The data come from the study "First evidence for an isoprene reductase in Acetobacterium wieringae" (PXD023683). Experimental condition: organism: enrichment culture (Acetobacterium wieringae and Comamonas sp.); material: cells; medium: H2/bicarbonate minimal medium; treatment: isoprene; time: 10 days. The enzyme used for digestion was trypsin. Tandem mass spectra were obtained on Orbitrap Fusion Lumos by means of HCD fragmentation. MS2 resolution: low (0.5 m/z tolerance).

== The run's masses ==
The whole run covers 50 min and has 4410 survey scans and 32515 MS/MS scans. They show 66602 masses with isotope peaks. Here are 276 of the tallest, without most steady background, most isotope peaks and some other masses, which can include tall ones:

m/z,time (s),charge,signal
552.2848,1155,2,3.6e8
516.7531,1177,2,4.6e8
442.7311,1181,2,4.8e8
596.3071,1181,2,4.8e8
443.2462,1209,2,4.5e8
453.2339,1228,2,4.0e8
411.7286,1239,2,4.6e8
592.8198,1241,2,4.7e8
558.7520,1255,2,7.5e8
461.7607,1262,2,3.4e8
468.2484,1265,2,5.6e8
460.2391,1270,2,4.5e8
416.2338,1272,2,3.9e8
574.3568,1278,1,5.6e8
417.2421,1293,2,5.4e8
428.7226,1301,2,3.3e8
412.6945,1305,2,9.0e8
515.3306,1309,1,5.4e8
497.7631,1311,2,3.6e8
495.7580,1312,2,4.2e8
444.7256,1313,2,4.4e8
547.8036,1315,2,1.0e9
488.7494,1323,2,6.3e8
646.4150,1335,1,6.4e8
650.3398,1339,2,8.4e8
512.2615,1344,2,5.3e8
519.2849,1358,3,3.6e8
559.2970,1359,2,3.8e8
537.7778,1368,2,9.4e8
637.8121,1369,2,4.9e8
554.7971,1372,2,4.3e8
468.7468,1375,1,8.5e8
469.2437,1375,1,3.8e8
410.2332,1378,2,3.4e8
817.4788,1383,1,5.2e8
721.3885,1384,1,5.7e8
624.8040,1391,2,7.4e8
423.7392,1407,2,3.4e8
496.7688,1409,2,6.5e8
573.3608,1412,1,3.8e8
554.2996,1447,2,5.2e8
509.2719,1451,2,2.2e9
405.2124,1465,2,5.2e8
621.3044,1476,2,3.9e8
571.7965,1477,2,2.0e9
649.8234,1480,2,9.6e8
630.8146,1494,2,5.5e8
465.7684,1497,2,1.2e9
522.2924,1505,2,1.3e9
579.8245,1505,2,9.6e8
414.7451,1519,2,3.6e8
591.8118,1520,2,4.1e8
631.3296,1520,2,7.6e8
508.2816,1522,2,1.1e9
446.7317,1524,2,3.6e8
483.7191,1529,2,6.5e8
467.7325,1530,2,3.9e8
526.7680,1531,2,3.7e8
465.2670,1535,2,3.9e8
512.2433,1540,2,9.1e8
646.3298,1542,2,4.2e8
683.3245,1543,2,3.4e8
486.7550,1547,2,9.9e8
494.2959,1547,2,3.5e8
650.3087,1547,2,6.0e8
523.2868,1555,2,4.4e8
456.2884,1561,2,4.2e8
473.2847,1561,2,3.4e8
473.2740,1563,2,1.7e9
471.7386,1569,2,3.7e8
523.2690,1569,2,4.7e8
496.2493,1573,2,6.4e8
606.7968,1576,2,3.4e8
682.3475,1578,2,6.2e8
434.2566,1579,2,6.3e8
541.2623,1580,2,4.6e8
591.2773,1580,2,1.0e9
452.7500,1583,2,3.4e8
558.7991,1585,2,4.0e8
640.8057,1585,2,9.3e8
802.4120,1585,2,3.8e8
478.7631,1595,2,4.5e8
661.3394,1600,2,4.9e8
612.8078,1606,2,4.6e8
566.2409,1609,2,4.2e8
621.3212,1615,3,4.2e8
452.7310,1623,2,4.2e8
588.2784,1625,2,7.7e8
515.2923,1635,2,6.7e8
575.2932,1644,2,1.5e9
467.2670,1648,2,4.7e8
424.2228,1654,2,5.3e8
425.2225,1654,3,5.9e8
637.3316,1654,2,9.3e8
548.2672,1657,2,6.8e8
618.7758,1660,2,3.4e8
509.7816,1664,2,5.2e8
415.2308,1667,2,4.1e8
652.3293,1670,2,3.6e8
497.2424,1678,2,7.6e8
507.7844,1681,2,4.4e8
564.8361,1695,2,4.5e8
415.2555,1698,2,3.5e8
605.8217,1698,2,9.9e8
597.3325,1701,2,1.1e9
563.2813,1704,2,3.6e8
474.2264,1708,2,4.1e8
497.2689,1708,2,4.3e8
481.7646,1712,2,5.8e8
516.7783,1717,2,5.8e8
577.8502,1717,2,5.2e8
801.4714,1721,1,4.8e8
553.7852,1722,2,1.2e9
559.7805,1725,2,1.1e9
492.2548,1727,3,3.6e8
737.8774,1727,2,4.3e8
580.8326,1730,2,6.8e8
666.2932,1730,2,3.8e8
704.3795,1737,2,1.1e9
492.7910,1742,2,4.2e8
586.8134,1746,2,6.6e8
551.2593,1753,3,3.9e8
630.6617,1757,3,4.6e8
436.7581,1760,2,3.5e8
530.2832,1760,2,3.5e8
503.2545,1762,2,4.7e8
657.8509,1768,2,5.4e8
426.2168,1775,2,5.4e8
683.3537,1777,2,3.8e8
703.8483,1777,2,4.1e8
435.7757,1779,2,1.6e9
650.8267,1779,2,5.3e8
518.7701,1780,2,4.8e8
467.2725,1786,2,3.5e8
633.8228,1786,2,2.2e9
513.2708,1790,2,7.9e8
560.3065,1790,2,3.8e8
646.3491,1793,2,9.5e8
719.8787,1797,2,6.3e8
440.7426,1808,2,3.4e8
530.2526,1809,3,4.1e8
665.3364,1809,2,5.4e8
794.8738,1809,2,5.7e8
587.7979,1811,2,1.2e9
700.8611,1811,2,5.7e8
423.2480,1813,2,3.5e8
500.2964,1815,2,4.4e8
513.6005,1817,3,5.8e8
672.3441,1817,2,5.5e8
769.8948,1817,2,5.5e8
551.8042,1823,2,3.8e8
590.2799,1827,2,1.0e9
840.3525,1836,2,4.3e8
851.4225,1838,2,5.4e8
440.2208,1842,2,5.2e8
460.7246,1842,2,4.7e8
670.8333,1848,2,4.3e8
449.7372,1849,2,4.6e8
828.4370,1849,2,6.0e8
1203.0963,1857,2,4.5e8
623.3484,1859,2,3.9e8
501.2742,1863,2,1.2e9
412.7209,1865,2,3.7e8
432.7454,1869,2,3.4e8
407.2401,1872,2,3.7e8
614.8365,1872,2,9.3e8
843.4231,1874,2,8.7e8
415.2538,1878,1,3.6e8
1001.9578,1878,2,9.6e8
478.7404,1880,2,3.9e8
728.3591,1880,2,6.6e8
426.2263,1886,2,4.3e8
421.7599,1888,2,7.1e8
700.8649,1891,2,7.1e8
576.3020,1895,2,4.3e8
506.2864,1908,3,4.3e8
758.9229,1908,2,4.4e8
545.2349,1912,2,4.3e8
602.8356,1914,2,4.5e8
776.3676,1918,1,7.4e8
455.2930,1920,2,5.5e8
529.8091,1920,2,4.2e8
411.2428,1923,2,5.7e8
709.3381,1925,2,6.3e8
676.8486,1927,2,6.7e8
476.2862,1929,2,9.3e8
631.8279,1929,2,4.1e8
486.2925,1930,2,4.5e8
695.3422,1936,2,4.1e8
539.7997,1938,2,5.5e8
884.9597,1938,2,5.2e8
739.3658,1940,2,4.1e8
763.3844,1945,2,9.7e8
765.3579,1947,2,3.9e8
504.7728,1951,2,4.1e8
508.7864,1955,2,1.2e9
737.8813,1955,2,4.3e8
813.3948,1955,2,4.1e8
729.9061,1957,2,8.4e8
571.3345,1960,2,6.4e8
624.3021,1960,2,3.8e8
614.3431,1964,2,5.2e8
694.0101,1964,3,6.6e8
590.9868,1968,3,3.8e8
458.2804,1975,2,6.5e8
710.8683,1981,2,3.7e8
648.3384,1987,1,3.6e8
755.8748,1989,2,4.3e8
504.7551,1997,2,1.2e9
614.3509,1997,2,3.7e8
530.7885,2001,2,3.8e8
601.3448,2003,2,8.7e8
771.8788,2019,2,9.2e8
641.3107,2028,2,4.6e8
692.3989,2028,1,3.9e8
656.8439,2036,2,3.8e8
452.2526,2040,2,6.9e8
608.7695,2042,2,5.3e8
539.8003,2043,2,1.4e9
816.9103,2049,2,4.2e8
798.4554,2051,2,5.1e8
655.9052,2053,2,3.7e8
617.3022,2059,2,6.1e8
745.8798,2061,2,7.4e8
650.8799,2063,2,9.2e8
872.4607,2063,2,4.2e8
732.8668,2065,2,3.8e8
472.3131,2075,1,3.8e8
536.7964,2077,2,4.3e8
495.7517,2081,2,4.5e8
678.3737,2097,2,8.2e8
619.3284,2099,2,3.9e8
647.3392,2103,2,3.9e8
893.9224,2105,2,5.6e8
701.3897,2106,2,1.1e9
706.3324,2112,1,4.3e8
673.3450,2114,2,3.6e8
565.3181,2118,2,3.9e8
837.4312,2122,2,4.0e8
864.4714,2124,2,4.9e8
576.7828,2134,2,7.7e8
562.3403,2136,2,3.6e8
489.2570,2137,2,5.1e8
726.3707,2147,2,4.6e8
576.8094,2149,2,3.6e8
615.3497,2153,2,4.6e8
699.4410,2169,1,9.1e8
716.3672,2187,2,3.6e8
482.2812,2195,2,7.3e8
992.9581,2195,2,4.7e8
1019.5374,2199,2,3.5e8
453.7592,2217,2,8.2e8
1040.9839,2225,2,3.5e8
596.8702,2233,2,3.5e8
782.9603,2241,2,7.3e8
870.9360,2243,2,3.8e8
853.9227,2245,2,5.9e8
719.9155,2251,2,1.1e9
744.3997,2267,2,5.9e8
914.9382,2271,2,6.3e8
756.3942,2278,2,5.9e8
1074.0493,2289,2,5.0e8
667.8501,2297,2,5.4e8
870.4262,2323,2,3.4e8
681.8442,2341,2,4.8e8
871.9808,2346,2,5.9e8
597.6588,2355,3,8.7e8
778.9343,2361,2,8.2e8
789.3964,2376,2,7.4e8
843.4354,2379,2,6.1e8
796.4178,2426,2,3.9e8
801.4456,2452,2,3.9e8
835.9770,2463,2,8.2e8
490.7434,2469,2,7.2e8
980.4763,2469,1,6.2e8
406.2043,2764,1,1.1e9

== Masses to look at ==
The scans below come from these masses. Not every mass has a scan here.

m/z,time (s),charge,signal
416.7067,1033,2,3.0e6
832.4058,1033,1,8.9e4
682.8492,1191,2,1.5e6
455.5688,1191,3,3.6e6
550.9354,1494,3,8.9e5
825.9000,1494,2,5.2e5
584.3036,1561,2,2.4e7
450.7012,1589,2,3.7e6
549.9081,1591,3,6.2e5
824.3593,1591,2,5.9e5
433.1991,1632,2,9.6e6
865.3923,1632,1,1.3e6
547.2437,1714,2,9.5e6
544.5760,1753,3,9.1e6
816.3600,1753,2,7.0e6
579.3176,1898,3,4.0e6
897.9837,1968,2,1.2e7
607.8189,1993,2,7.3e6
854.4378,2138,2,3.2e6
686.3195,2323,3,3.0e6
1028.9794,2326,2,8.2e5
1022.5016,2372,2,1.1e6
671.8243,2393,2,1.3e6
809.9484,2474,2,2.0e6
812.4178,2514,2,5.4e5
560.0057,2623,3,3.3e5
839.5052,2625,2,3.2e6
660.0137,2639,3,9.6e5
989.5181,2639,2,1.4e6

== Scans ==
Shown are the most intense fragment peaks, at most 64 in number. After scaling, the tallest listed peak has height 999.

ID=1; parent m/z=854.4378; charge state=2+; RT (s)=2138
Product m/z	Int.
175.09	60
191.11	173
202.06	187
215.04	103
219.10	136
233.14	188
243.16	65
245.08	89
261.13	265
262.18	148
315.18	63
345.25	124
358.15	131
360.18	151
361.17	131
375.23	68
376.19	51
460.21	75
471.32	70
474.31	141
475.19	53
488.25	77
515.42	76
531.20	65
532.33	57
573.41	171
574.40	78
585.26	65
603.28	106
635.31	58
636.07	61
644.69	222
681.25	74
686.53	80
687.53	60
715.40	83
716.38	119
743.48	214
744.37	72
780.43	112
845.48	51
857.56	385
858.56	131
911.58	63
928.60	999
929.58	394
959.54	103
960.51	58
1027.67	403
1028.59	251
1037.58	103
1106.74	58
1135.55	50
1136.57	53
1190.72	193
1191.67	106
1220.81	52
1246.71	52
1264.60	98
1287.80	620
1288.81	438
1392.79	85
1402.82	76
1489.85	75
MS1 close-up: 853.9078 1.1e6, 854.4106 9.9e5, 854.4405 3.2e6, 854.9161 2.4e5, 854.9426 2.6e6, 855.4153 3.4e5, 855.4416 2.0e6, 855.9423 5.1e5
Annotation: 175.09 is y1 +R | 262.18 is y2 +S | 474.31 is y4 +IV | 573.41 is y5 +V | 686.53 is y6 +I | 743.48 is y7 +G | 857.56 is y8 +N | 928.60 is y9 +A | 1027.67 is y10 +V | 1190.72 is y11 +Y | 1287.80 is y12 +P | 644.69 is y12(2+) | 1402.82 is y13 +D | 1489.85 is y14 +S | 219.10 is b2 +SM | 681.25 is b6 | 780.43 is b7 +V | 1135.55 is b11 | 245.08 is y2-NH3 | 911.58 is y9-NH3 | 202.06 is b2-NH3 | 191.11 is a2 | 845.48 is prec-H2O(2+) | 475.19 is y4 isotope | 574.40 is y5 isotope | 744.37 is y7 isotope | 858.56 is y8 isotope | 929.58 is y9 isotope | 1028.59 is y10 isotope | 1191.67 is y11 isotope | 1288.81 is y12 isotope
Assignment: SMSDPYVANGIVIVSR, probability 99%

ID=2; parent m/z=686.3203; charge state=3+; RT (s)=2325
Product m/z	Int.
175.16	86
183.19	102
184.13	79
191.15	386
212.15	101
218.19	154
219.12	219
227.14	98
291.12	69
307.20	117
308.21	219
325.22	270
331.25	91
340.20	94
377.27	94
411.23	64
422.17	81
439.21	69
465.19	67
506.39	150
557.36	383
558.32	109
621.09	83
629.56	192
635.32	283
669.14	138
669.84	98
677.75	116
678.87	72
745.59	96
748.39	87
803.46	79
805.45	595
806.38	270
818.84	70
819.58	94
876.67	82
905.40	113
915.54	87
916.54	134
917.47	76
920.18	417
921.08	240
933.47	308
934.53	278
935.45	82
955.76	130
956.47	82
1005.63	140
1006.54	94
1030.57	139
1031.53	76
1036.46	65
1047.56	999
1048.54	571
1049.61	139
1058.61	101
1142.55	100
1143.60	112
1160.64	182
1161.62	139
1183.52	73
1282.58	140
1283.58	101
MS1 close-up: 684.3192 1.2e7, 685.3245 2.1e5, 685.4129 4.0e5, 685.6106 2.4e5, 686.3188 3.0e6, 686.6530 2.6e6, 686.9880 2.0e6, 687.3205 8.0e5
Annotation: 218.19 is y2 +AK | 331.25 is y3 +I | 557.36 is y5 +PE | 803.46 is y7 +FV | 934.53 is y8 +M | 1005.63 is y9 +A | 1142.55 is y10 +H | 745.59 is y13(2+) +DMT | 818.84 is y14(2+) +F | 876.67 is y15(2+) +D | 920.18 is y16(2+) +S | 219.12 is b2 +FA | 916.54 is y8-H2O | 191.15 is a2 | 955.76 is y17(2+) or b17(2+) | 558.32 is y5 isotope | 935.45 is y8 isotope | 1006.54 is y9 isotope
Assignment: FASDFDMTHAMFVPEIAK, probability 99%

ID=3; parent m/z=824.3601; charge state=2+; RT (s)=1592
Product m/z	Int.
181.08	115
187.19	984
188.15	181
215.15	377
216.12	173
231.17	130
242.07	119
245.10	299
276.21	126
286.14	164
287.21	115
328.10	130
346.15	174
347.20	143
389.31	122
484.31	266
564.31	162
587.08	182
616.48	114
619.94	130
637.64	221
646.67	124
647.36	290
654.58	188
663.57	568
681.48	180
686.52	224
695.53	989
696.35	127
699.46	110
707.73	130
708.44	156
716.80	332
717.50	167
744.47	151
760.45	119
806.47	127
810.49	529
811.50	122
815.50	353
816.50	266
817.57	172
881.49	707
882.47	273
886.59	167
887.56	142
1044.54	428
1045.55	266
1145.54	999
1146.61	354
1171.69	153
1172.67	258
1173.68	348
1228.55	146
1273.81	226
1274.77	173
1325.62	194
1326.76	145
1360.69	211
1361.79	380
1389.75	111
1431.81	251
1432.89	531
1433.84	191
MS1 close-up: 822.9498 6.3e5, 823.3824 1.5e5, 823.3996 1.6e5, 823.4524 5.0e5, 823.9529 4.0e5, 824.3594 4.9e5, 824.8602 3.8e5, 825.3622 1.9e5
Annotation: 276.21 is y2 +TR | 347.20 is y3 +A | 484.31 is y4 +H | 647.36 is y5 +Y | 810.49 is y6 +Y | 881.49 is y7 +A | 1044.54 is y8 +Y | 1145.54 is y9 +T | 1389.75 is y11 +PM(ox) | 695.53 is y11(2+) | 231.17 is a2 | 328.10 is a3 | 815.50 is prec-H2O(2+) | 811.50 is y6 isotope | 882.47 is y7 isotope | 1045.55 is y8 isotope | 1146.61 is y9 isotope
Assignment: EEPM(ox)TYAYYHATR, probability 99%

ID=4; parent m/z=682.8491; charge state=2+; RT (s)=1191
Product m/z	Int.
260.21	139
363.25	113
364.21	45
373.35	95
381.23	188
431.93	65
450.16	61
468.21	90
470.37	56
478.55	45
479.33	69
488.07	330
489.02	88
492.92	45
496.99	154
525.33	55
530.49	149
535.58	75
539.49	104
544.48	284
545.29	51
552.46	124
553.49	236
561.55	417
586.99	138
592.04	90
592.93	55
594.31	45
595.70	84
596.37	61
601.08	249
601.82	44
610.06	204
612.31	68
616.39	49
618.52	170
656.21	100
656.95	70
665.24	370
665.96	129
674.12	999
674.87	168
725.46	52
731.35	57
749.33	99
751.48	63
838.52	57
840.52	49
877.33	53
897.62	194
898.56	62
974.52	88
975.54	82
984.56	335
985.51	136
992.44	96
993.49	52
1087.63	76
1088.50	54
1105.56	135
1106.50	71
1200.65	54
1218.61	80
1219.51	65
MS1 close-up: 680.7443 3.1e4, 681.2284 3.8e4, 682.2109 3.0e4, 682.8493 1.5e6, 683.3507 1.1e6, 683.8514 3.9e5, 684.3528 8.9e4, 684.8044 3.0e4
Annotation: 260.21 is y2 +IK | 373.35 is y3 +I | 616.39 is y5 +KD | 840.52 is y7 +SH | 897.62 is y8 +G | 984.56 is y9 +S | 492.92 is y9(2+) | 561.55 is y10(2+) +H | 618.52 is y11(2+) +N | 381.23 is b3 +ENH | 468.21 is b4 +S | 525.33 is b5 +G | 612.31 is b6 +S | 749.33 is b7 +H | 877.33 is b8 +K | 992.44 is b9 +D | 496.99 is b9(2+) | 1105.56 is b10 +I | 553.49 is b10(2+) | 470.37 is y4-H2O | 552.46 is y10-H2O(2+) | 363.25 is b3-H2O | 450.16 is b4-H2O | 594.31 is b6-H2O | 731.35 is b7-H2O | 974.52 is b9-H2O | 1087.63 is b10-H2O | 1200.65 is b11-H2O | 674.12 is prec-H2O(2+) | 898.56 is y8 isotope | 985.51 is y9 isotope | 993.49 is b9 isotope | 1106.50 is b10 isotope
Assignment: ENHSGSHKDIIK, probability 99%

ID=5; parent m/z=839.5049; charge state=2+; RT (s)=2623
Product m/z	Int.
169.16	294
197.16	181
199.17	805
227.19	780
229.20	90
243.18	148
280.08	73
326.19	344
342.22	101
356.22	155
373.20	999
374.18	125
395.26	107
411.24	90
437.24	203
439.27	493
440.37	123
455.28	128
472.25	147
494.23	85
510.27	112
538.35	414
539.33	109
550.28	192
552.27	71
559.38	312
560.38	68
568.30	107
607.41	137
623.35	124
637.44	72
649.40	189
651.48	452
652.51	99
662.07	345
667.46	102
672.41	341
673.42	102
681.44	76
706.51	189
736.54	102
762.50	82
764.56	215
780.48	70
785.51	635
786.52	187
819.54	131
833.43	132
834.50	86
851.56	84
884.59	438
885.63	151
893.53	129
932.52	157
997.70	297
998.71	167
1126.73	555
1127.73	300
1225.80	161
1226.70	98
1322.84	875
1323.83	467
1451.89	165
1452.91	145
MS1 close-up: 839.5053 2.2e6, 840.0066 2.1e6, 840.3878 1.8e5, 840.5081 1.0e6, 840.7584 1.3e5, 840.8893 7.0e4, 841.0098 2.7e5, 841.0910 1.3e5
Annotation: 373.20 is y3 +PEK | 472.25 is y4 +V | 559.38 is y5 +S | 672.41 is y6 +I | 785.51 is y7 +I | 884.59 is y8 +V | 997.70 is y9 +L | 1126.73 is y10 +E | 1225.80 is y11 +V | 1322.84 is y12 +P | 662.07 is y12(2+) | 1451.89 is y13 +E | 227.19 is b2 +LL | 356.22 is b3 +E | 552.27 is b5 +PV | 681.44 is b6 +E | 893.53 is b8 +LV | 455.28 is y4-NH3 | 199.17 is a2 | 374.18 is y3 isotope | 560.38 is y5 isotope | 673.42 is y6 isotope | 786.52 is y7 isotope | 885.63 is y8 isotope | 998.71 is y9 isotope | 1127.73 is y10 isotope | 1226.70 is y11 isotope | 1323.83 is y12 isotope | 1452.91 is y13 isotope
Assignment: LLEPVELVIISVPEK, probability 99%

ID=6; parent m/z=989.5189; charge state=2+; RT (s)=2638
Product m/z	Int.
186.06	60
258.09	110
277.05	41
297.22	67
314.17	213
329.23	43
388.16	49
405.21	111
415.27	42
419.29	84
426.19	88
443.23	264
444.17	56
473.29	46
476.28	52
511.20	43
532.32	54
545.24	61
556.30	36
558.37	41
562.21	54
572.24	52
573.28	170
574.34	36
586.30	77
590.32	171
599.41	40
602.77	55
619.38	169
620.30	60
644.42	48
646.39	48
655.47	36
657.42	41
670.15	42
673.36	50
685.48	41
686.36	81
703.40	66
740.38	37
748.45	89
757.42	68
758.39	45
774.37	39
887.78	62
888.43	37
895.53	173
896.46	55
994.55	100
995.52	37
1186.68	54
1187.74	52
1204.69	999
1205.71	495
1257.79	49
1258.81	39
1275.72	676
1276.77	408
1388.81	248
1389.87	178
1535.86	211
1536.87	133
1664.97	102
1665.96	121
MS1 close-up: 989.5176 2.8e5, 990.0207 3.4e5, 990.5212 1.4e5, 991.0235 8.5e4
Annotation: 419.29 is y4 | 532.32 is y5 +L | 619.38 is y6 +S | 748.45 is y7 +E | 895.53 is y8 +F | 994.55 is y9 +V | 1204.69 is y11 +PL | 602.77 is y11(2+) | 1275.72 is y12 +A | 1388.81 is y13 +I | 1535.86 is y14 +F | 1664.97 is y15 +E | 186.06 is b2 +NA | 314.17 is b3 +Q | 443.23 is b4 +E | 590.32 is b5 +F | 703.40 is b6 +I | 774.37 is b7 +A | 1186.68 is y11-H2O | 1257.79 is y12-H2O | 297.22 is b3-NH3 | 426.19 is b4-NH3 | 572.24 is b5-H2O | 573.28 is b5-NH3 | 685.48 is b6-H2O | 686.36 is b6-NH3 | 757.42 is b7-NH3 | 415.27 is a4 | 562.21 is a5 | 444.17 is b4 isotope | 574.34 is b5-NH3 isotope | 620.30 is y6 isotope | 896.46 is y8 isotope | 995.52 is y9 isotope | 1205.71 is y11 isotope | 1258.81 is y12-H2O isotope | 1276.77 is y12 isotope | 1389.87 is y13 isotope | 1536.87 is y14 isotope | 1665.96 is y15 isotope
Assignment: NAQEFIAPLVFESLTGNK, probability 99%

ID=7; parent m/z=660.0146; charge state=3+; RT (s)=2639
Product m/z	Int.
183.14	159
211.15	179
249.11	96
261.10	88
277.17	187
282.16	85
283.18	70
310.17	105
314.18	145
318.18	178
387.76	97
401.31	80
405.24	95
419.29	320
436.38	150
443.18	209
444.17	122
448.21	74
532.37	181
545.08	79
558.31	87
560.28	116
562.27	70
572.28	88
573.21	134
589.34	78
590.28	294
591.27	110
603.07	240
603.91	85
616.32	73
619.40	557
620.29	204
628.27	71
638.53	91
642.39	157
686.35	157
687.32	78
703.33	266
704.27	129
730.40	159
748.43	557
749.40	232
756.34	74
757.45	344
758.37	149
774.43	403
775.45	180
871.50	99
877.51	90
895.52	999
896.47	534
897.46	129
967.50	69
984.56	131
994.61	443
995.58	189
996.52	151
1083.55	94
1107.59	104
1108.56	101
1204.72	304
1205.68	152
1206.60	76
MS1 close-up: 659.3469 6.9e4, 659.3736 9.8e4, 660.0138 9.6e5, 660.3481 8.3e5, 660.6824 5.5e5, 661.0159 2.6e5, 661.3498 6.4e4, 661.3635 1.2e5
The same neutral mass as scan 6, in a different charge state and at about the same time. Shared peaks include that scan's y4, y5, y6, y7, y8, y9, y11 and y11(2+).
Annotation: 261.10 is y2 +NK | 318.18 is y3 +G | 419.29 is y4 +T | 532.37 is y5 +L | 619.40 is y6 +S | 748.43 is y7 +E | 895.52 is y8 +F | 448.21 is y8(2+) | 994.61 is y9 +V | 1107.59 is y10 +L | 1204.72 is y11 +P | 603.07 is y11(2+) | 638.53 is y12(2+) +A | 314.18 is b3 +NAQ | 443.18 is b4 +E | 590.28 is b5 +F | 703.33 is b6 +I | 774.43 is b7 +A | 871.50 is b8 +P | 984.56 is b9 +L | 1083.55 is b10 +V | 401.31 is y4-H2O | 730.40 is y7-H2O | 877.51 is y8-H2O | 572.28 is b5-H2O | 686.35 is b6-NH3 | 756.34 is b7-H2O | 757.45 is b7-NH3 | 967.50 is b9-NH3 | 562.27 is a5 | 591.27 is b5 isotope | 620.29 is y6 isotope | 687.32 is b6-NH3 isotope | 704.27 is b6 isotope | 749.40 is y7 isotope | 758.37 is b7-NH3 isotope | 775.45 is b7 isotope | 896.47 is y8 isotope | 995.58 is y9 isotope | 1205.68 is y11 isotope
Assignment: NAQEFIAPLVFESLTGNK, probability 99%

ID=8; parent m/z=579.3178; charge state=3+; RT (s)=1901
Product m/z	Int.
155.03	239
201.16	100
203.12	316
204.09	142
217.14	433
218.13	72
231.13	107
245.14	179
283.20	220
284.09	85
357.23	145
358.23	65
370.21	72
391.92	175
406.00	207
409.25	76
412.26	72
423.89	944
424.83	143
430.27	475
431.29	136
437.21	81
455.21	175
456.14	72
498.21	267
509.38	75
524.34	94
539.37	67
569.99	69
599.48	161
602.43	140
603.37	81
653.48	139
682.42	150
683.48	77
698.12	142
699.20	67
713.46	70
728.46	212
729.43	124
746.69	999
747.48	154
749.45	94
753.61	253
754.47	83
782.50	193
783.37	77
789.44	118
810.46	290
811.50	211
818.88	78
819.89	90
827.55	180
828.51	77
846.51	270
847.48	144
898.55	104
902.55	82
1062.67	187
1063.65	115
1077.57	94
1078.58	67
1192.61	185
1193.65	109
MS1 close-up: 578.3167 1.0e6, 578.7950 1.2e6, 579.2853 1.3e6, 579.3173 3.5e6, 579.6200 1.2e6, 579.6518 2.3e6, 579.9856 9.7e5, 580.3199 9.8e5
Annotation: 430.27 is y4 | 713.46 is y7 +GLI | 357.23 is y7(2+) | 810.46 is y8 +P | 406.00 is y8(2+) | 698.12 is y14(2+) | 746.69 is y15(2+) +P | 498.21 is y15(3+) | 819.89 is y16(2+) +F | 245.14 is b2 +PF | 412.26 is y4-H2O | 509.38 is b5-H2O | 217.14 is a2 | 431.29 is y4 isotope
Assignment: PFPGQGDVKPGLIPEGK, probability 90%; or MIADLHPMKRLGTPR, probability 5%
More than one sequence is compatible with the scan.

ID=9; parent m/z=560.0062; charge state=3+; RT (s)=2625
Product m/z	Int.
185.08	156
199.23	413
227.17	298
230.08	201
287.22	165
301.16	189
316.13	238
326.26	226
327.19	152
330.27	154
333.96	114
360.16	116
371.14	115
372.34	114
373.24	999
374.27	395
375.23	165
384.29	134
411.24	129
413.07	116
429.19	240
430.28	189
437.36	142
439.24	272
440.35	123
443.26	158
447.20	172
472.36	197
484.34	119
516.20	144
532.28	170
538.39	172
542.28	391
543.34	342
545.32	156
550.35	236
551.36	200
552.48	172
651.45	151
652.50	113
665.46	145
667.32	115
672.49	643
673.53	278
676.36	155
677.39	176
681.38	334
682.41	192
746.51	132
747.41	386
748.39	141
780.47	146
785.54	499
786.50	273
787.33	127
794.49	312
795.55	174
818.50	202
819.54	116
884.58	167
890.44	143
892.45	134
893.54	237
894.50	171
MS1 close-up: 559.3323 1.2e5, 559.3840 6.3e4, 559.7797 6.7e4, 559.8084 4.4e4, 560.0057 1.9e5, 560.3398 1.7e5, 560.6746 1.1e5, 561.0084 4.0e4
Same neutral mass as scan 5, in a different charge state and at about the same time. Shared peaks include scan 5's b2, b6, b8, y3, y4, y6, y7 and y8.
Annotation: 373.24 is y3 +PEK | 472.36 is y4 +V | 672.49 is y6 +IS | 785.54 is y7 +I | 884.58 is y8 +V | 443.26 is y8(2+) | 227.17 is b2 +LL | 681.38 is b6 | 794.49 is b7 +L | 893.54 is b8 +V | 447.20 is b8(2+) | 542.28 is y5-NH3 | 199.23 is a2 | 673.53 is y6 isotope | 682.41 is b6 isotope | 786.50 is y7 isotope | 795.55 is b7 isotope | 894.50 is b8 isotope
Assignment: LLEPVELVIISVPEK, probability 99%

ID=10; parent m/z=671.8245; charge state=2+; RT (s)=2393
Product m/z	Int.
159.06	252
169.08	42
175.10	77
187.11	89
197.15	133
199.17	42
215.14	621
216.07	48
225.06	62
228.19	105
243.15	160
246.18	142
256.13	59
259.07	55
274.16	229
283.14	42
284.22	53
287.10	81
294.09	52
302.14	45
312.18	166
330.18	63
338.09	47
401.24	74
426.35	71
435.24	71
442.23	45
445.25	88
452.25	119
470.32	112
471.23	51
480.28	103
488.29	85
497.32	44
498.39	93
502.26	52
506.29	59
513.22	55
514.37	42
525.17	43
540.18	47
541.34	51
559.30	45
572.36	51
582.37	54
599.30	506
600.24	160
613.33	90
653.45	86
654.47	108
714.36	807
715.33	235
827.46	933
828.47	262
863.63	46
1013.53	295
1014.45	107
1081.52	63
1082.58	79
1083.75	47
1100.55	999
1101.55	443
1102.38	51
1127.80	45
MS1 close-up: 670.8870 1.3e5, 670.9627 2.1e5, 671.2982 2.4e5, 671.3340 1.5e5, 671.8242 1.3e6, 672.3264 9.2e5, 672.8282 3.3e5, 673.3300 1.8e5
Annotation: 175.10 is y1 +R | 338.09 is y2 +Y | 452.25 is y3 +N | 599.30 is y4 +F | 714.36 is y5 +D | 827.46 is y6 +L | 1013.53 is y7 +W | 1100.55 is y8 +S | 243.15 is b2 +EI | 330.18 is b3 +S | 435.24 is y3-NH3 | 582.37 is y4-NH3 | 1082.58 is y8-H2O | 225.06 is b2-H2O | 312.18 is b3-H2O | 215.14 is a2 | 302.14 is a3 | 488.29 is a4 | 498.39 is y7-H2O(2+) or b4-H2O | 159.06 is immonium W | 600.24 is y4 isotope | 715.33 is y5 isotope | 828.47 is y6 isotope | 1014.45 is y7 isotope | 1083.75 is y8-H2O isotope | 1101.55 is y8 isotope
Assignment: EISWLDFNYR, probability 99%

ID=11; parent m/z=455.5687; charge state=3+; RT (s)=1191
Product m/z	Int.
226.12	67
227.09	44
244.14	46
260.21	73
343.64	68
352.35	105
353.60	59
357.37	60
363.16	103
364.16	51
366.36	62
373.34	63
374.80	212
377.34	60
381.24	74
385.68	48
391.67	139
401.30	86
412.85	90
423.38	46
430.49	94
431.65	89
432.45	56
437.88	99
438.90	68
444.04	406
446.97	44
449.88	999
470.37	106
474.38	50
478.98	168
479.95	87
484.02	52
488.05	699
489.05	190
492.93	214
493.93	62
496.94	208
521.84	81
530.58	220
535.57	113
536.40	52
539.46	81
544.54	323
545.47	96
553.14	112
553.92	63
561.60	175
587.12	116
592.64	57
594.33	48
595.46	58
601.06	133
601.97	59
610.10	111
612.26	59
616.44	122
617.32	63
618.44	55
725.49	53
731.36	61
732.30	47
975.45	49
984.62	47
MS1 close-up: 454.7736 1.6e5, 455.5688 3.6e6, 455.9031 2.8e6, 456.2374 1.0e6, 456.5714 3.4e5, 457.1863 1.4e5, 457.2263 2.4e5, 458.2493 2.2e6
Same neutral mass as scan 4, at another charge and at about the same time. Recurring here: that scan's b6, b9(2+), y2, y3, y5, y9, y9(2+) and y10(2+).
Annotation: 260.21 is y2 +IK | 373.34 is y3 +I | 616.44 is y5 +KD | 377.34 is y6(2+) +H | 984.62 is y9 +SGS | 492.93 is y9(2+) | 561.60 is y10(2+) +H | 374.80 is y10(3+) | 412.85 is y11(3+) +N | 244.14 is b2 +EN | 381.24 is b3 +H | 612.26 is b6 +SGS | 496.94 is b9(2+) +HKD | 470.37 is y4-H2O | 226.12 is b2-H2O | 363.16 is b3-H2O | 544.54 is b10-H2O(2+) | 601.06 is b11-H2O(2+) | 488.05 is y4 or b9-H2O(2+) | 553.14 is b10(2+) or y10-NH3(2+) | 610.10 is b11(2+) or y11-NH3(2+) | 617.32 is y5 isotope
Assignment: ENHSGSHKDIIK, probability 99%

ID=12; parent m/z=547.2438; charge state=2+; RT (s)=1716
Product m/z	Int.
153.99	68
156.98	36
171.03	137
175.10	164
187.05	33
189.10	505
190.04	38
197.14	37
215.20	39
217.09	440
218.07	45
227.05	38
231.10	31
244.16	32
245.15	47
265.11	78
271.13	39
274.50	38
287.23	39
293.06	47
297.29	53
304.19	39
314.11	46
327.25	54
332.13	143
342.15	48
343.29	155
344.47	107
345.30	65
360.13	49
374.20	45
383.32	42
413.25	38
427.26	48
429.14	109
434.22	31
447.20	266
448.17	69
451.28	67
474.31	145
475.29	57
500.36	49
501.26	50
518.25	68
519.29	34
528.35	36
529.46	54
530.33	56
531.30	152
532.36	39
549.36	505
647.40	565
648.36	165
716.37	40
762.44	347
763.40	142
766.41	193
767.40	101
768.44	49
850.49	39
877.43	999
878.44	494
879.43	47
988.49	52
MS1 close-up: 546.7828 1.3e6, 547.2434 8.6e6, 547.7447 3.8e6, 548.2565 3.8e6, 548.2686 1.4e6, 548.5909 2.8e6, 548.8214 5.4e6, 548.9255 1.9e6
Annotation: 175.10 is y1 +R | 451.28 is y3 +FE | 647.40 is y5 +VP | 762.44 is y6 +D | 877.43 is y7 +D | 217.09 is b2 +SE | 332.13 is b3 +D | 447.20 is b4 +D | 287.23 is y2-NH3 | 434.22 is y3-NH3 | 530.33 is y4-H2O | 531.30 is y4-NH3 | 988.49 is y8-H2O | 314.11 is b3-H2O | 429.14 is b4-H2O | 189.10 is a2 | 518.25 is a5 | 448.17 is b4 isotope | 532.36 is y4-NH3 isotope | 648.36 is y5 isotope | 763.40 is y6 isotope | 878.44 is y7 isotope
Assignment: SEDDVPFER, probability 99%

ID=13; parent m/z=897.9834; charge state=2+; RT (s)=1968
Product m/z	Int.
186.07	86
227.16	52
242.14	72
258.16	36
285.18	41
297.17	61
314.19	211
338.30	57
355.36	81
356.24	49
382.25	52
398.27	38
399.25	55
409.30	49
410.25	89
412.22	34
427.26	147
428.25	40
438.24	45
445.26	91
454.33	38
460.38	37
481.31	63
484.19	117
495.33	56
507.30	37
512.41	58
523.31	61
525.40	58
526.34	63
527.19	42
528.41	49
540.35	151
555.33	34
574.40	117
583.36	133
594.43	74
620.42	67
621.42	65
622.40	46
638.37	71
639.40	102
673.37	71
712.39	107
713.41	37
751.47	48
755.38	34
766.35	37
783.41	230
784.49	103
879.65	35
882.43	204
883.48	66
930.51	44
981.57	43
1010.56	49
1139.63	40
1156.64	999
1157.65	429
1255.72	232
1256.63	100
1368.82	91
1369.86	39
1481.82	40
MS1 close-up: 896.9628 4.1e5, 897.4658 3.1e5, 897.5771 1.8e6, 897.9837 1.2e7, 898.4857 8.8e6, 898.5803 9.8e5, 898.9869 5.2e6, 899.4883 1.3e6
Annotation: 445.26 is y4 | 574.40 is y5 +E | 673.37 is y6 +V | 930.51 is y8 +EQ | 1156.64 is y10 +PE | 1255.72 is y11 +V | 1368.82 is y12 +L | 1481.82 is y13 +L | 186.07 is b2 +GQ | 314.19 is b3 +Q | 427.26 is b4 +L | 540.35 is b5 +L | 639.40 is b6 +V | 258.16 is y2-NH3 | 783.41 is y7-H2O | 1139.63 is y10-NH3 | 297.17 is b3-NH3 | 409.30 is b4-H2O | 410.25 is b4-NH3 | 523.31 is b5-NH3 | 399.25 is a4 | 512.41 is a5 | 1157.65 is y10 isotope | 1256.63 is y11 isotope | 1369.86 is y12 isotope
Assignment: GQQLLVPEEQVEAVQK, probability 99%

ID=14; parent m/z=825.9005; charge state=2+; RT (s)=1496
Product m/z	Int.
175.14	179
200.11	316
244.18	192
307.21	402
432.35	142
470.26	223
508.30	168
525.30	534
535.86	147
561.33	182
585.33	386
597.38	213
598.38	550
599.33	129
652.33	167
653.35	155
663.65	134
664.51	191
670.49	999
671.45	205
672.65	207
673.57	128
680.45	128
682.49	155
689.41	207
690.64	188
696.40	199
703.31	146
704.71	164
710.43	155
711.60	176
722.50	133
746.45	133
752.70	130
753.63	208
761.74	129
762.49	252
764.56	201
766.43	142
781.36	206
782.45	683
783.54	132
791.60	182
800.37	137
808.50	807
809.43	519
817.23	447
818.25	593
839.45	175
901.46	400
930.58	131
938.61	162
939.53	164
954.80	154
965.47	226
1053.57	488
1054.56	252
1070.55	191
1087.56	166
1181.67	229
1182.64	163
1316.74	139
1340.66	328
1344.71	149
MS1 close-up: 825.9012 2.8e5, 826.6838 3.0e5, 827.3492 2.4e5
Annotation: 307.21 is y2 +C(cam)K | 470.26 is y3 +Y | 598.38 is y4 +K | 1054.56 is y8 | 663.65 is y10(2+) +DR | 597.38 is b5 | 710.43 is b6 +L | 839.45 is b7 +E | 938.61 is b8 +V | 1053.57 is b9 +D | 1181.67 is b10 +K | 1344.71 is b11 +Y | 696.40 is y5-NH3 | 1316.74 is a11 | 817.23 is prec-H2O(2+) | 599.33 is y4 isotope | 1182.64 is b10 isotope
Assignment: NNPDRLEVDKYC(cam)K, probability 95%

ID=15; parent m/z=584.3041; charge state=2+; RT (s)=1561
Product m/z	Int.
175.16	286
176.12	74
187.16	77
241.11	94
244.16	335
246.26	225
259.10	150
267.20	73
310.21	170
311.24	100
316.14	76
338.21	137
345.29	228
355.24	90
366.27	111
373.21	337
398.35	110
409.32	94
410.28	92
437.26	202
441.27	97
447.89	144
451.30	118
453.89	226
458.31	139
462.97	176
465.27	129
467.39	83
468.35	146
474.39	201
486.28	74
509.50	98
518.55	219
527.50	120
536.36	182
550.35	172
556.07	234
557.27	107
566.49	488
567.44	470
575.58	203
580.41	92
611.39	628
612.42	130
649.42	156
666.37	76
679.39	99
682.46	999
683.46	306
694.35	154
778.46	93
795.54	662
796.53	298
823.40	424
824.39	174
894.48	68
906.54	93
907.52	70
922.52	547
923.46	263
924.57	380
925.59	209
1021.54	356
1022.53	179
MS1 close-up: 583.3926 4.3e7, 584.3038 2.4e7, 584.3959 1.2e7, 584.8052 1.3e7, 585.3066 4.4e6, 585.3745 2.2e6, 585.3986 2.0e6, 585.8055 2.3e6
Annotation: 246.26 is y2 +VK | 345.29 is y3 +V | 474.39 is y4 +E | 611.39 is y5 +H | 682.46 is y6 +A | 795.54 is y7 +L | 398.35 is y7(2+) | 924.57 is y8 +E | 462.97 is y8(2+) | 527.50 is y9(2+) +E | 556.07 is y10(2+) +G | 244.16 is b3 +GGE | 373.21 is b4 +E | 486.28 is b5 +L | 694.35 is b7 +AH | 823.40 is b8 +E | 922.52 is b9 +V | 1021.54 is b10 +V | 778.46 is y7-NH3 | 906.54 is y8-H2O | 355.24 is b4-H2O | 468.35 is b5-H2O | 458.31 is a5 | 666.37 is a7 | 894.48 is a9 | 575.58 is prec-H2O(2+) | 612.42 is y5 isotope | 683.46 is y6 isotope | 796.53 is y7 isotope | 824.39 is b8 isotope | 923.46 is b9 isotope | 925.59 is y8 isotope | 1022.53 is b10 isotope
Assignment: GGEELAHEVVK, probability 99%

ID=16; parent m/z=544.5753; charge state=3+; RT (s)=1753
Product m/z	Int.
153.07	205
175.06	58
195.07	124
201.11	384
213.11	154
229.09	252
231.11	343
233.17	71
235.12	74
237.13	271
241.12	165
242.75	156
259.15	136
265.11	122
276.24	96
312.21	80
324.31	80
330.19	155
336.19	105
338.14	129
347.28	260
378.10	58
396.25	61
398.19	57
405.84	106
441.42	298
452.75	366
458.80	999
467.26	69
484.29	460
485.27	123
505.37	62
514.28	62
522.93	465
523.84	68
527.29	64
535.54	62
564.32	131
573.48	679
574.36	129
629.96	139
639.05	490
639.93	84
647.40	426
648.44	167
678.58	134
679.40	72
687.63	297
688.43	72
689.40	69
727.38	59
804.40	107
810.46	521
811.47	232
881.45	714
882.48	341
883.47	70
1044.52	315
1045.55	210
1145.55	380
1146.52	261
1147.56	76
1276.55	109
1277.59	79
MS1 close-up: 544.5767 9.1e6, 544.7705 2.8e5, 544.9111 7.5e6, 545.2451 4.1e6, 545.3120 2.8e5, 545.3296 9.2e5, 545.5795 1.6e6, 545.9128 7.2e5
Against scan 3, the neutral mass is about 16.00 Da lighter. The peaks in common include scan 3's y2, y3, y4, y5, y6, y7, y8 and y9. Shifted by that mass, divided by the ion's charge: that scan's y11(2+) to 687.63.
Annotation: 175.06 is y1 +R | 276.24 is y2 +T | 347.28 is y3 +A | 484.29 is y4 +H | 242.75 is y4(2+) | 647.40 is y5 +Y | 324.31 is y5(2+) | 810.46 is y6 +Y | 405.84 is y6(2+) | 881.45 is y7 +A | 441.42 is y7(2+) | 1044.52 is y8 +Y | 522.93 is y8(2+) | 1145.55 is y9 +T | 573.48 is y9(2+) | 1276.55 is y10 +M | 639.05 is y10(2+) | 687.63 is y11(2+) +P | 458.80 is y11(3+) | 259.15 is b2 +EE | 330.19 is y3-NH3 | 467.26 is y4-NH3 | 564.32 is y9-H2O(2+) | 629.96 is y10-H2O(2+) | 241.12 is b2-H2O | 338.14 is b3-H2O | 804.40 is b7-H2O | 231.11 is a2 | 678.58 is y11-H2O(2+) or b11(2+) | 485.27 is y4 isotope | 648.44 is y5 isotope | 811.47 is y6 isotope | 882.48 is y7 isotope | 1045.55 is y8 isotope | 1146.52 is y9 isotope | 1277.59 is y10 isotope
Assignment: EEPMTYAYYHATR, probability 99%

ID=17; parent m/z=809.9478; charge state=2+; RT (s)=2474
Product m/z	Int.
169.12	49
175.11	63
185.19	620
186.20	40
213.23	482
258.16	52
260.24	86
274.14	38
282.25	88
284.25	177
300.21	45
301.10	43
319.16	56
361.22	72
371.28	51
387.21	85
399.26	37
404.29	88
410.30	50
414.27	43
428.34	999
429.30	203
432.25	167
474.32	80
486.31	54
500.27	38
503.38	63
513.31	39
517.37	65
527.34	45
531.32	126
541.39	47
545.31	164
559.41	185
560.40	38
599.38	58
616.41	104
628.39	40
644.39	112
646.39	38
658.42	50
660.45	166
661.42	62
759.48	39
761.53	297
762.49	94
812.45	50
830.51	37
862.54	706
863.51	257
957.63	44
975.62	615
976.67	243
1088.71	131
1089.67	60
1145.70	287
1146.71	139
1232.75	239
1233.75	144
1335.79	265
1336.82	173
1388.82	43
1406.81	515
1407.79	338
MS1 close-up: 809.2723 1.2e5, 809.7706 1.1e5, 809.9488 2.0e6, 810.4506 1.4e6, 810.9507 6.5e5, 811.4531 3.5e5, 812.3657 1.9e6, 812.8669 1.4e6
Annotation: 260.24 is y2 +LK | 428.34 is y4 +PA | 559.41 is y5 +M | 660.45 is y6 +T | 761.53 is y7 +T | 862.54 is y8 +T | 975.62 is y9 +L | 1088.71 is y10 +L | 545.31 is y10(2+) | 1145.70 is y11 +G | 1232.75 is y12 +S | 1335.79 is y13 +C | 1406.81 is y14 +A | 213.23 is b2 +LV | 284.25 is b3 +A | 387.21 is b4 +C | 474.32 is b5 +S | 531.32 is b6 +G | 644.39 is b7 +L | 410.30 is y4-H2O | 541.39 is y5-H2O | 957.63 is y9-H2O | 1388.82 is y14-H2O | 513.31 is b6-H2O | 185.19 is a2 | 503.38 is a6 | 616.41 is a7 | 830.51 is a9 | 429.30 is y4 isotope | 560.40 is y5 isotope | 661.42 is y6 isotope | 762.49 is y7 isotope | 863.51 is y8 isotope | 976.67 is y9 isotope | 1089.67 is y10 isotope | 1146.71 is y11 isotope | 1233.75 is y12 isotope | 1336.82 is y13 isotope | 1407.79 is y14 isotope
Assignment: LVACSGLLTTTMPALK, probability 99%

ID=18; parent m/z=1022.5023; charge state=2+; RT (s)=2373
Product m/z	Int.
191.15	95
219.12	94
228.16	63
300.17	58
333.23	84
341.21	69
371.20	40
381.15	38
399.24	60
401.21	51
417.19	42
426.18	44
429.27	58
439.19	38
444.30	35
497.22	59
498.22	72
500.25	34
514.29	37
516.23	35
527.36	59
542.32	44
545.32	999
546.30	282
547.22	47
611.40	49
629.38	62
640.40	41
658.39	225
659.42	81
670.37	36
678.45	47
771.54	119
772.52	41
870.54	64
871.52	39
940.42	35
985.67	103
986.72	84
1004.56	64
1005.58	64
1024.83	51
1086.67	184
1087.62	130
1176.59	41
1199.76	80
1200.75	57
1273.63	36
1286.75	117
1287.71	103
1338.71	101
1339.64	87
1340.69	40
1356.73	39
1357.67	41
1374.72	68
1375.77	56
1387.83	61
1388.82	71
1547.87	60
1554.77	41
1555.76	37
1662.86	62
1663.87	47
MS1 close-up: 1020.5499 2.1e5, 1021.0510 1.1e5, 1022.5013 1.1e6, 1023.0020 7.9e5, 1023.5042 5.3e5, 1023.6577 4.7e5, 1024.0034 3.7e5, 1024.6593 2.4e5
Annotation: 333.23 is y3 +SVK | 545.32 is y5 +PD | 658.39 is y6 +I | 771.54 is y7 +I | 870.54 is y8 +V | 985.67 is y9 +D | 1086.67 is y10 +T | 1199.76 is y11 +L | 1286.75 is y12 +S | 1387.83 is y13 +T | 1547.87 is y14 +C(cam) | 1662.86 is y15 +D | 219.12 is b2 +AF | 497.22 is b4 +YD | 1273.63 is b11 | 228.16 is y2-H2O | 527.36 is y5-H2O | 640.40 is y6-H2O | 940.42 is b8-H2O | 191.15 is a2 | 629.38 is a5 | 546.30 is y5 isotope | 659.42 is y6 isotope | 772.52 is y7 isotope | 871.52 is y8 isotope | 1087.62 is y10 isotope | 1200.75 is y11 isotope | 1287.71 is y12 isotope | 1663.87 is y15 isotope
Assignment: AFYDC(cam)TSLTDVIIPDSVK, probability 99%

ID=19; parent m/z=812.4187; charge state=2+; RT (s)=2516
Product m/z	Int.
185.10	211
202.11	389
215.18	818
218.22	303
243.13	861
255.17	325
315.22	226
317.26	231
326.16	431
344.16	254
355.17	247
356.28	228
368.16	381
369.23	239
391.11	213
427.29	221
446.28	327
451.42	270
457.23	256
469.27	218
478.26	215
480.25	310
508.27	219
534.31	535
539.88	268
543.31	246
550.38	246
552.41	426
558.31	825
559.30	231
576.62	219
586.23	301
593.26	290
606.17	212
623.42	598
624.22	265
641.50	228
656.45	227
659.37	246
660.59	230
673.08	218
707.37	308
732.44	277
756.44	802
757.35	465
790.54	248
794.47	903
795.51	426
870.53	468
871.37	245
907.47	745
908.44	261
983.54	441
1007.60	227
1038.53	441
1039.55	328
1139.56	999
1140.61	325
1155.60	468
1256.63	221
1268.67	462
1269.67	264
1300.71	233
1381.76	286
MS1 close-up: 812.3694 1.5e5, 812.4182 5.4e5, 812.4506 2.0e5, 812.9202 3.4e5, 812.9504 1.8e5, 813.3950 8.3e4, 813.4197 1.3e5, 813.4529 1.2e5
Annotation: 218.22 is y2 +AK | 317.26 is y3 +V | 446.28 is y4 +E | 593.26 is y5 +F | 707.37 is y6 +N | 794.47 is y7 +S | 907.47 is y8 +L | 1038.53 is y9 +M | 1139.56 is y10 +T | 1268.67 is y11 +E | 1381.76 is y12 +L | 243.13 is b2 +EI | 586.23 is b5 +LET | 215.18 is a2 | 457.23 is a4 | 558.31 is a5 | 795.51 is y7 isotope | 908.44 is y8 isotope | 1039.55 is y9 isotope | 1140.61 is y10 isotope | 1269.67 is y11 isotope
Assignment: EILETMLSNFEVAK, probability 99%

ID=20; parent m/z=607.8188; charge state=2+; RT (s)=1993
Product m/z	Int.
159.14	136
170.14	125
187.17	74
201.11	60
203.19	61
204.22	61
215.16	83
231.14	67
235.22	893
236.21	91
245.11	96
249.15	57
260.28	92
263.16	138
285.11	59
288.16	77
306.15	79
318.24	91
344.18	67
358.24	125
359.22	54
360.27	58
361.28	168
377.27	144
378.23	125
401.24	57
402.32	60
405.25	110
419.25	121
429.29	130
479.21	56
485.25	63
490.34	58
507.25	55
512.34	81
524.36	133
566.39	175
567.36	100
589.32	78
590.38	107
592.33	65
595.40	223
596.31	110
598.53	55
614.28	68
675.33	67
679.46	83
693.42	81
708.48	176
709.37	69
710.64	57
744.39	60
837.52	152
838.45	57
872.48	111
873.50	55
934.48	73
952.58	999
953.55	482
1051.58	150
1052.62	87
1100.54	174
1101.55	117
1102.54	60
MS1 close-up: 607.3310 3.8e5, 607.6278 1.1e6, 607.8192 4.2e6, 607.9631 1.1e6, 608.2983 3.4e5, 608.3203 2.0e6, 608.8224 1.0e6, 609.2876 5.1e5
Annotation: 260.28 is y2 +LK | 361.28 is y3 +T | 524.36 is y4 +Y | 595.40 is y5 +A | 708.48 is y6 +I | 837.52 is y7 +E | 419.25 is y7(2+) | 952.58 is y8 +D | 1051.58 is y9 +V | 263.16 is b2 +YV | 378.23 is b3 +D | 507.25 is b4 +E | 344.18 is y3-NH3 | 934.48 is y8-H2O | 245.11 is b2-H2O | 360.27 is b3-H2O | 235.22 is a2 | 479.21 is a4 | 592.33 is a5 | 596.31 is y5 isotope | 709.37 is y6 isotope | 838.45 is y7 isotope | 953.55 is y8 isotope | 1052.62 is y9 isotope
Assignment: YVDEIAYTLK, probability 99%

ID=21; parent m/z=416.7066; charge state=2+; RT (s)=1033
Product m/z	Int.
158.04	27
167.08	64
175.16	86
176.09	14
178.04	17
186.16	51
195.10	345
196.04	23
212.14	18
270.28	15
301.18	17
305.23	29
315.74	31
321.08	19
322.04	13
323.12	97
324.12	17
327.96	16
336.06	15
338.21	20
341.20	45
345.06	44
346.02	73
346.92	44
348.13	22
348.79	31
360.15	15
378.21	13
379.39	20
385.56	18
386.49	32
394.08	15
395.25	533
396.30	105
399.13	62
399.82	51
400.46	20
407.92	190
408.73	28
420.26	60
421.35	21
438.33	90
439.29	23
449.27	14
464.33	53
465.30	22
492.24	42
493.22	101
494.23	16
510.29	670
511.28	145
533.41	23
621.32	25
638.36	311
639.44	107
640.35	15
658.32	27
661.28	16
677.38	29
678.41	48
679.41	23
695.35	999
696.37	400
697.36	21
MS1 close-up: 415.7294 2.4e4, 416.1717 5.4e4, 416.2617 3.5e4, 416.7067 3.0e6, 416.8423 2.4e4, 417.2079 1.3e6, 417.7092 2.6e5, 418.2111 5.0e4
Annotation: 175.16 is y1 +R | 395.25 is y3 +GY | 510.29 is y4 +N(deam) | 638.36 is y5 +K | 695.35 is y6 +G | 195.10 is b2 +HG | 323.12 is b3 +K | 438.33 is b4 +N(deam) | 658.32 is b6 +GY | 492.24 is y4-H2O | 493.22 is y4-NH3 | 621.32 is y5-NH3 | 677.38 is y6-H2O | 678.41 is y6-NH3 | 305.23 is b3-H2O | 420.26 is b4-H2O | 167.08 is a2 | 407.92 is prec-H2O(2+) | 396.30 is y3 isotope | 439.29 is b4 isotope | 494.23 is y4-NH3 isotope | 511.28 is y4 isotope | 639.44 is y5 isotope | 679.41 is y6-NH3 isotope | 696.37 is y6 isotope
Assignment: HGKN(deam)GYR, probability 99%

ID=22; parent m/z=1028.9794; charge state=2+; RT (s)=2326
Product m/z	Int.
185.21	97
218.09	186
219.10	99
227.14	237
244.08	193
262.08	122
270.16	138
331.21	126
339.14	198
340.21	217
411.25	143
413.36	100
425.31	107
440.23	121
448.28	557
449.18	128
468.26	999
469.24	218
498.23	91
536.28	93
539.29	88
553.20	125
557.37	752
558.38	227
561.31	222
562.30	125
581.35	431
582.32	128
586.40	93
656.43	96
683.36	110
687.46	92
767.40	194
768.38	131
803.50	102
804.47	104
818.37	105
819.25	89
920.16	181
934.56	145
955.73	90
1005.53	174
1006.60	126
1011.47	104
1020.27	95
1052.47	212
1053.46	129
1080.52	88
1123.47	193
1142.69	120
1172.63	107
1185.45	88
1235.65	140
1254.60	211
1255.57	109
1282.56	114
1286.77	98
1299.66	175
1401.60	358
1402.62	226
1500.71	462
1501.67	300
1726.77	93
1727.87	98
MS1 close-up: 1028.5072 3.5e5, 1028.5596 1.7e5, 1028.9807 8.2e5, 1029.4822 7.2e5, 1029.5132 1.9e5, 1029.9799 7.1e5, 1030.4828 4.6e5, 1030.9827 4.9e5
Same neutral mass as scan 2, at another charge and at about the same time. Shared peaks include that scan's y2, y3, y5, y7, y8, y9, y10 and y16(2+).
Annotation: 218.09 is y2 +AK | 331.21 is y3 +I | 557.37 is y5 +PE | 656.43 is y6 +V | 803.50 is y7 +F | 934.56 is y8 +M | 1005.53 is y9 +A | 1142.69 is y10 +H | 920.16 is y16(2+) | 955.73 is y17(2+) +A | 683.36 is b6 | 1052.47 is b9 +MTH | 1123.47 is b10 +A | 1254.60 is b11 +M | 1401.60 is b12 +F | 1500.71 is b13 +V | 1726.77 is b15 +PE | 539.29 is y5-H2O | 1020.27 is prec-H2O(2+) | 558.38 is y5 isotope | 1006.60 is y9 isotope | 1053.46 is b9 isotope | 1255.57 is b11 isotope | 1402.62 is b12 isotope | 1501.67 is b13 isotope | 1727.87 is b15 isotope
Assignment: FASDFDMTHAMFVPEIAK, probability 99%

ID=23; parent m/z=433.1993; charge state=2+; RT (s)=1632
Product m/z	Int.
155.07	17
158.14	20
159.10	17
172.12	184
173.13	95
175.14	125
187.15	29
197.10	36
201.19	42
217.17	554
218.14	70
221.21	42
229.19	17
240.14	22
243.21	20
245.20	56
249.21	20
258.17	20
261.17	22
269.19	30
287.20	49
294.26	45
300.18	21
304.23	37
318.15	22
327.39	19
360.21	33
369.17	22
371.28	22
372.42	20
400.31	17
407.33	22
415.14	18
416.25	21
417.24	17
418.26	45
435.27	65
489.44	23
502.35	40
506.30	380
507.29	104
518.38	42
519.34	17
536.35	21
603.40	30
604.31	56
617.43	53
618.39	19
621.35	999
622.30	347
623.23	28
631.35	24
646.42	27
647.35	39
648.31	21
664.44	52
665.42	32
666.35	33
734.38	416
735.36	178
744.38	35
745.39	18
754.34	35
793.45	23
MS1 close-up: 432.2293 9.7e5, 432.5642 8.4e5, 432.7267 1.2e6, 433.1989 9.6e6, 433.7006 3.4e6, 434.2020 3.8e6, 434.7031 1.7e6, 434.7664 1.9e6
Annotation: 175.14 is y1 +R | 304.23 is y2 +E | 435.27 is y3 +M | 506.30 is y4 +A | 621.35 is y5 +D | 734.38 is y6 +L | 245.20 is b2 +ML | 360.21 is b3 +D | 287.20 is y2-NH3 | 418.26 is y3-NH3 | 603.40 is y5-H2O | 604.31 is y5-NH3 | 217.17 is a2 | 507.29 is y4 isotope | 622.30 is y5 isotope | 735.36 is y6 isotope
Assignment: MLDAMER, probability 99%

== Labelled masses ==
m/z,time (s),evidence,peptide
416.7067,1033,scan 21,HGKN(deam)GYR
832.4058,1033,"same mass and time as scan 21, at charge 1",HGKN(deam)GYR
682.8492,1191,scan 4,ENHSGSHKDIIK
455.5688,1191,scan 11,ENHSGSHKDIIK
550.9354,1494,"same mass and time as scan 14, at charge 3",NNPDRLEVDKYC(cam)K
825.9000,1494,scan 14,NNPDRLEVDKYC(cam)K
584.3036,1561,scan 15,GGEELAHEVVK
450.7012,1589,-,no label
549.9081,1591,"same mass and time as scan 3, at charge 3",EEPM(ox)TYAYYHATR
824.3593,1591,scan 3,EEPM(ox)TYAYYHATR
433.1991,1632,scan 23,MLDAMER
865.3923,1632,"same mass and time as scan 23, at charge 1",MLDAMER
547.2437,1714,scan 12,SEDDVPFER
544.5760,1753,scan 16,EEPMTYAYYHATR
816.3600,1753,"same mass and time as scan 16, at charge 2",EEPMTYAYYHATR
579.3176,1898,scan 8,PFPGQGDVKPGLIPEGK
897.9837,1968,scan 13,GQQLLVPEEQVEAVQK
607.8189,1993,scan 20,YVDEIAYTLK
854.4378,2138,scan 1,SMSDPYVANGIVIVSR
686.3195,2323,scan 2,FASDFDMTHAMFVPEIAK
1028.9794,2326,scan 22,FASDFDMTHAMFVPEIAK
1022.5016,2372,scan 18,AFYDC(cam)TSLTDVIIPDSVK
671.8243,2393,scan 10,EISWLDFNYR
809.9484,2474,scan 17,LVACSGLLTTTMPALK
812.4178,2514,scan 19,EILETMLSNFEVAK
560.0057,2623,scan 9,LLEPVELVIISVPEK
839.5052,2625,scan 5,LLEPVELVIISVPEK
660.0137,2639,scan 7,NAQEFIAPLVFESLTGNK
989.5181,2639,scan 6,NAQEFIAPLVFESLTGNK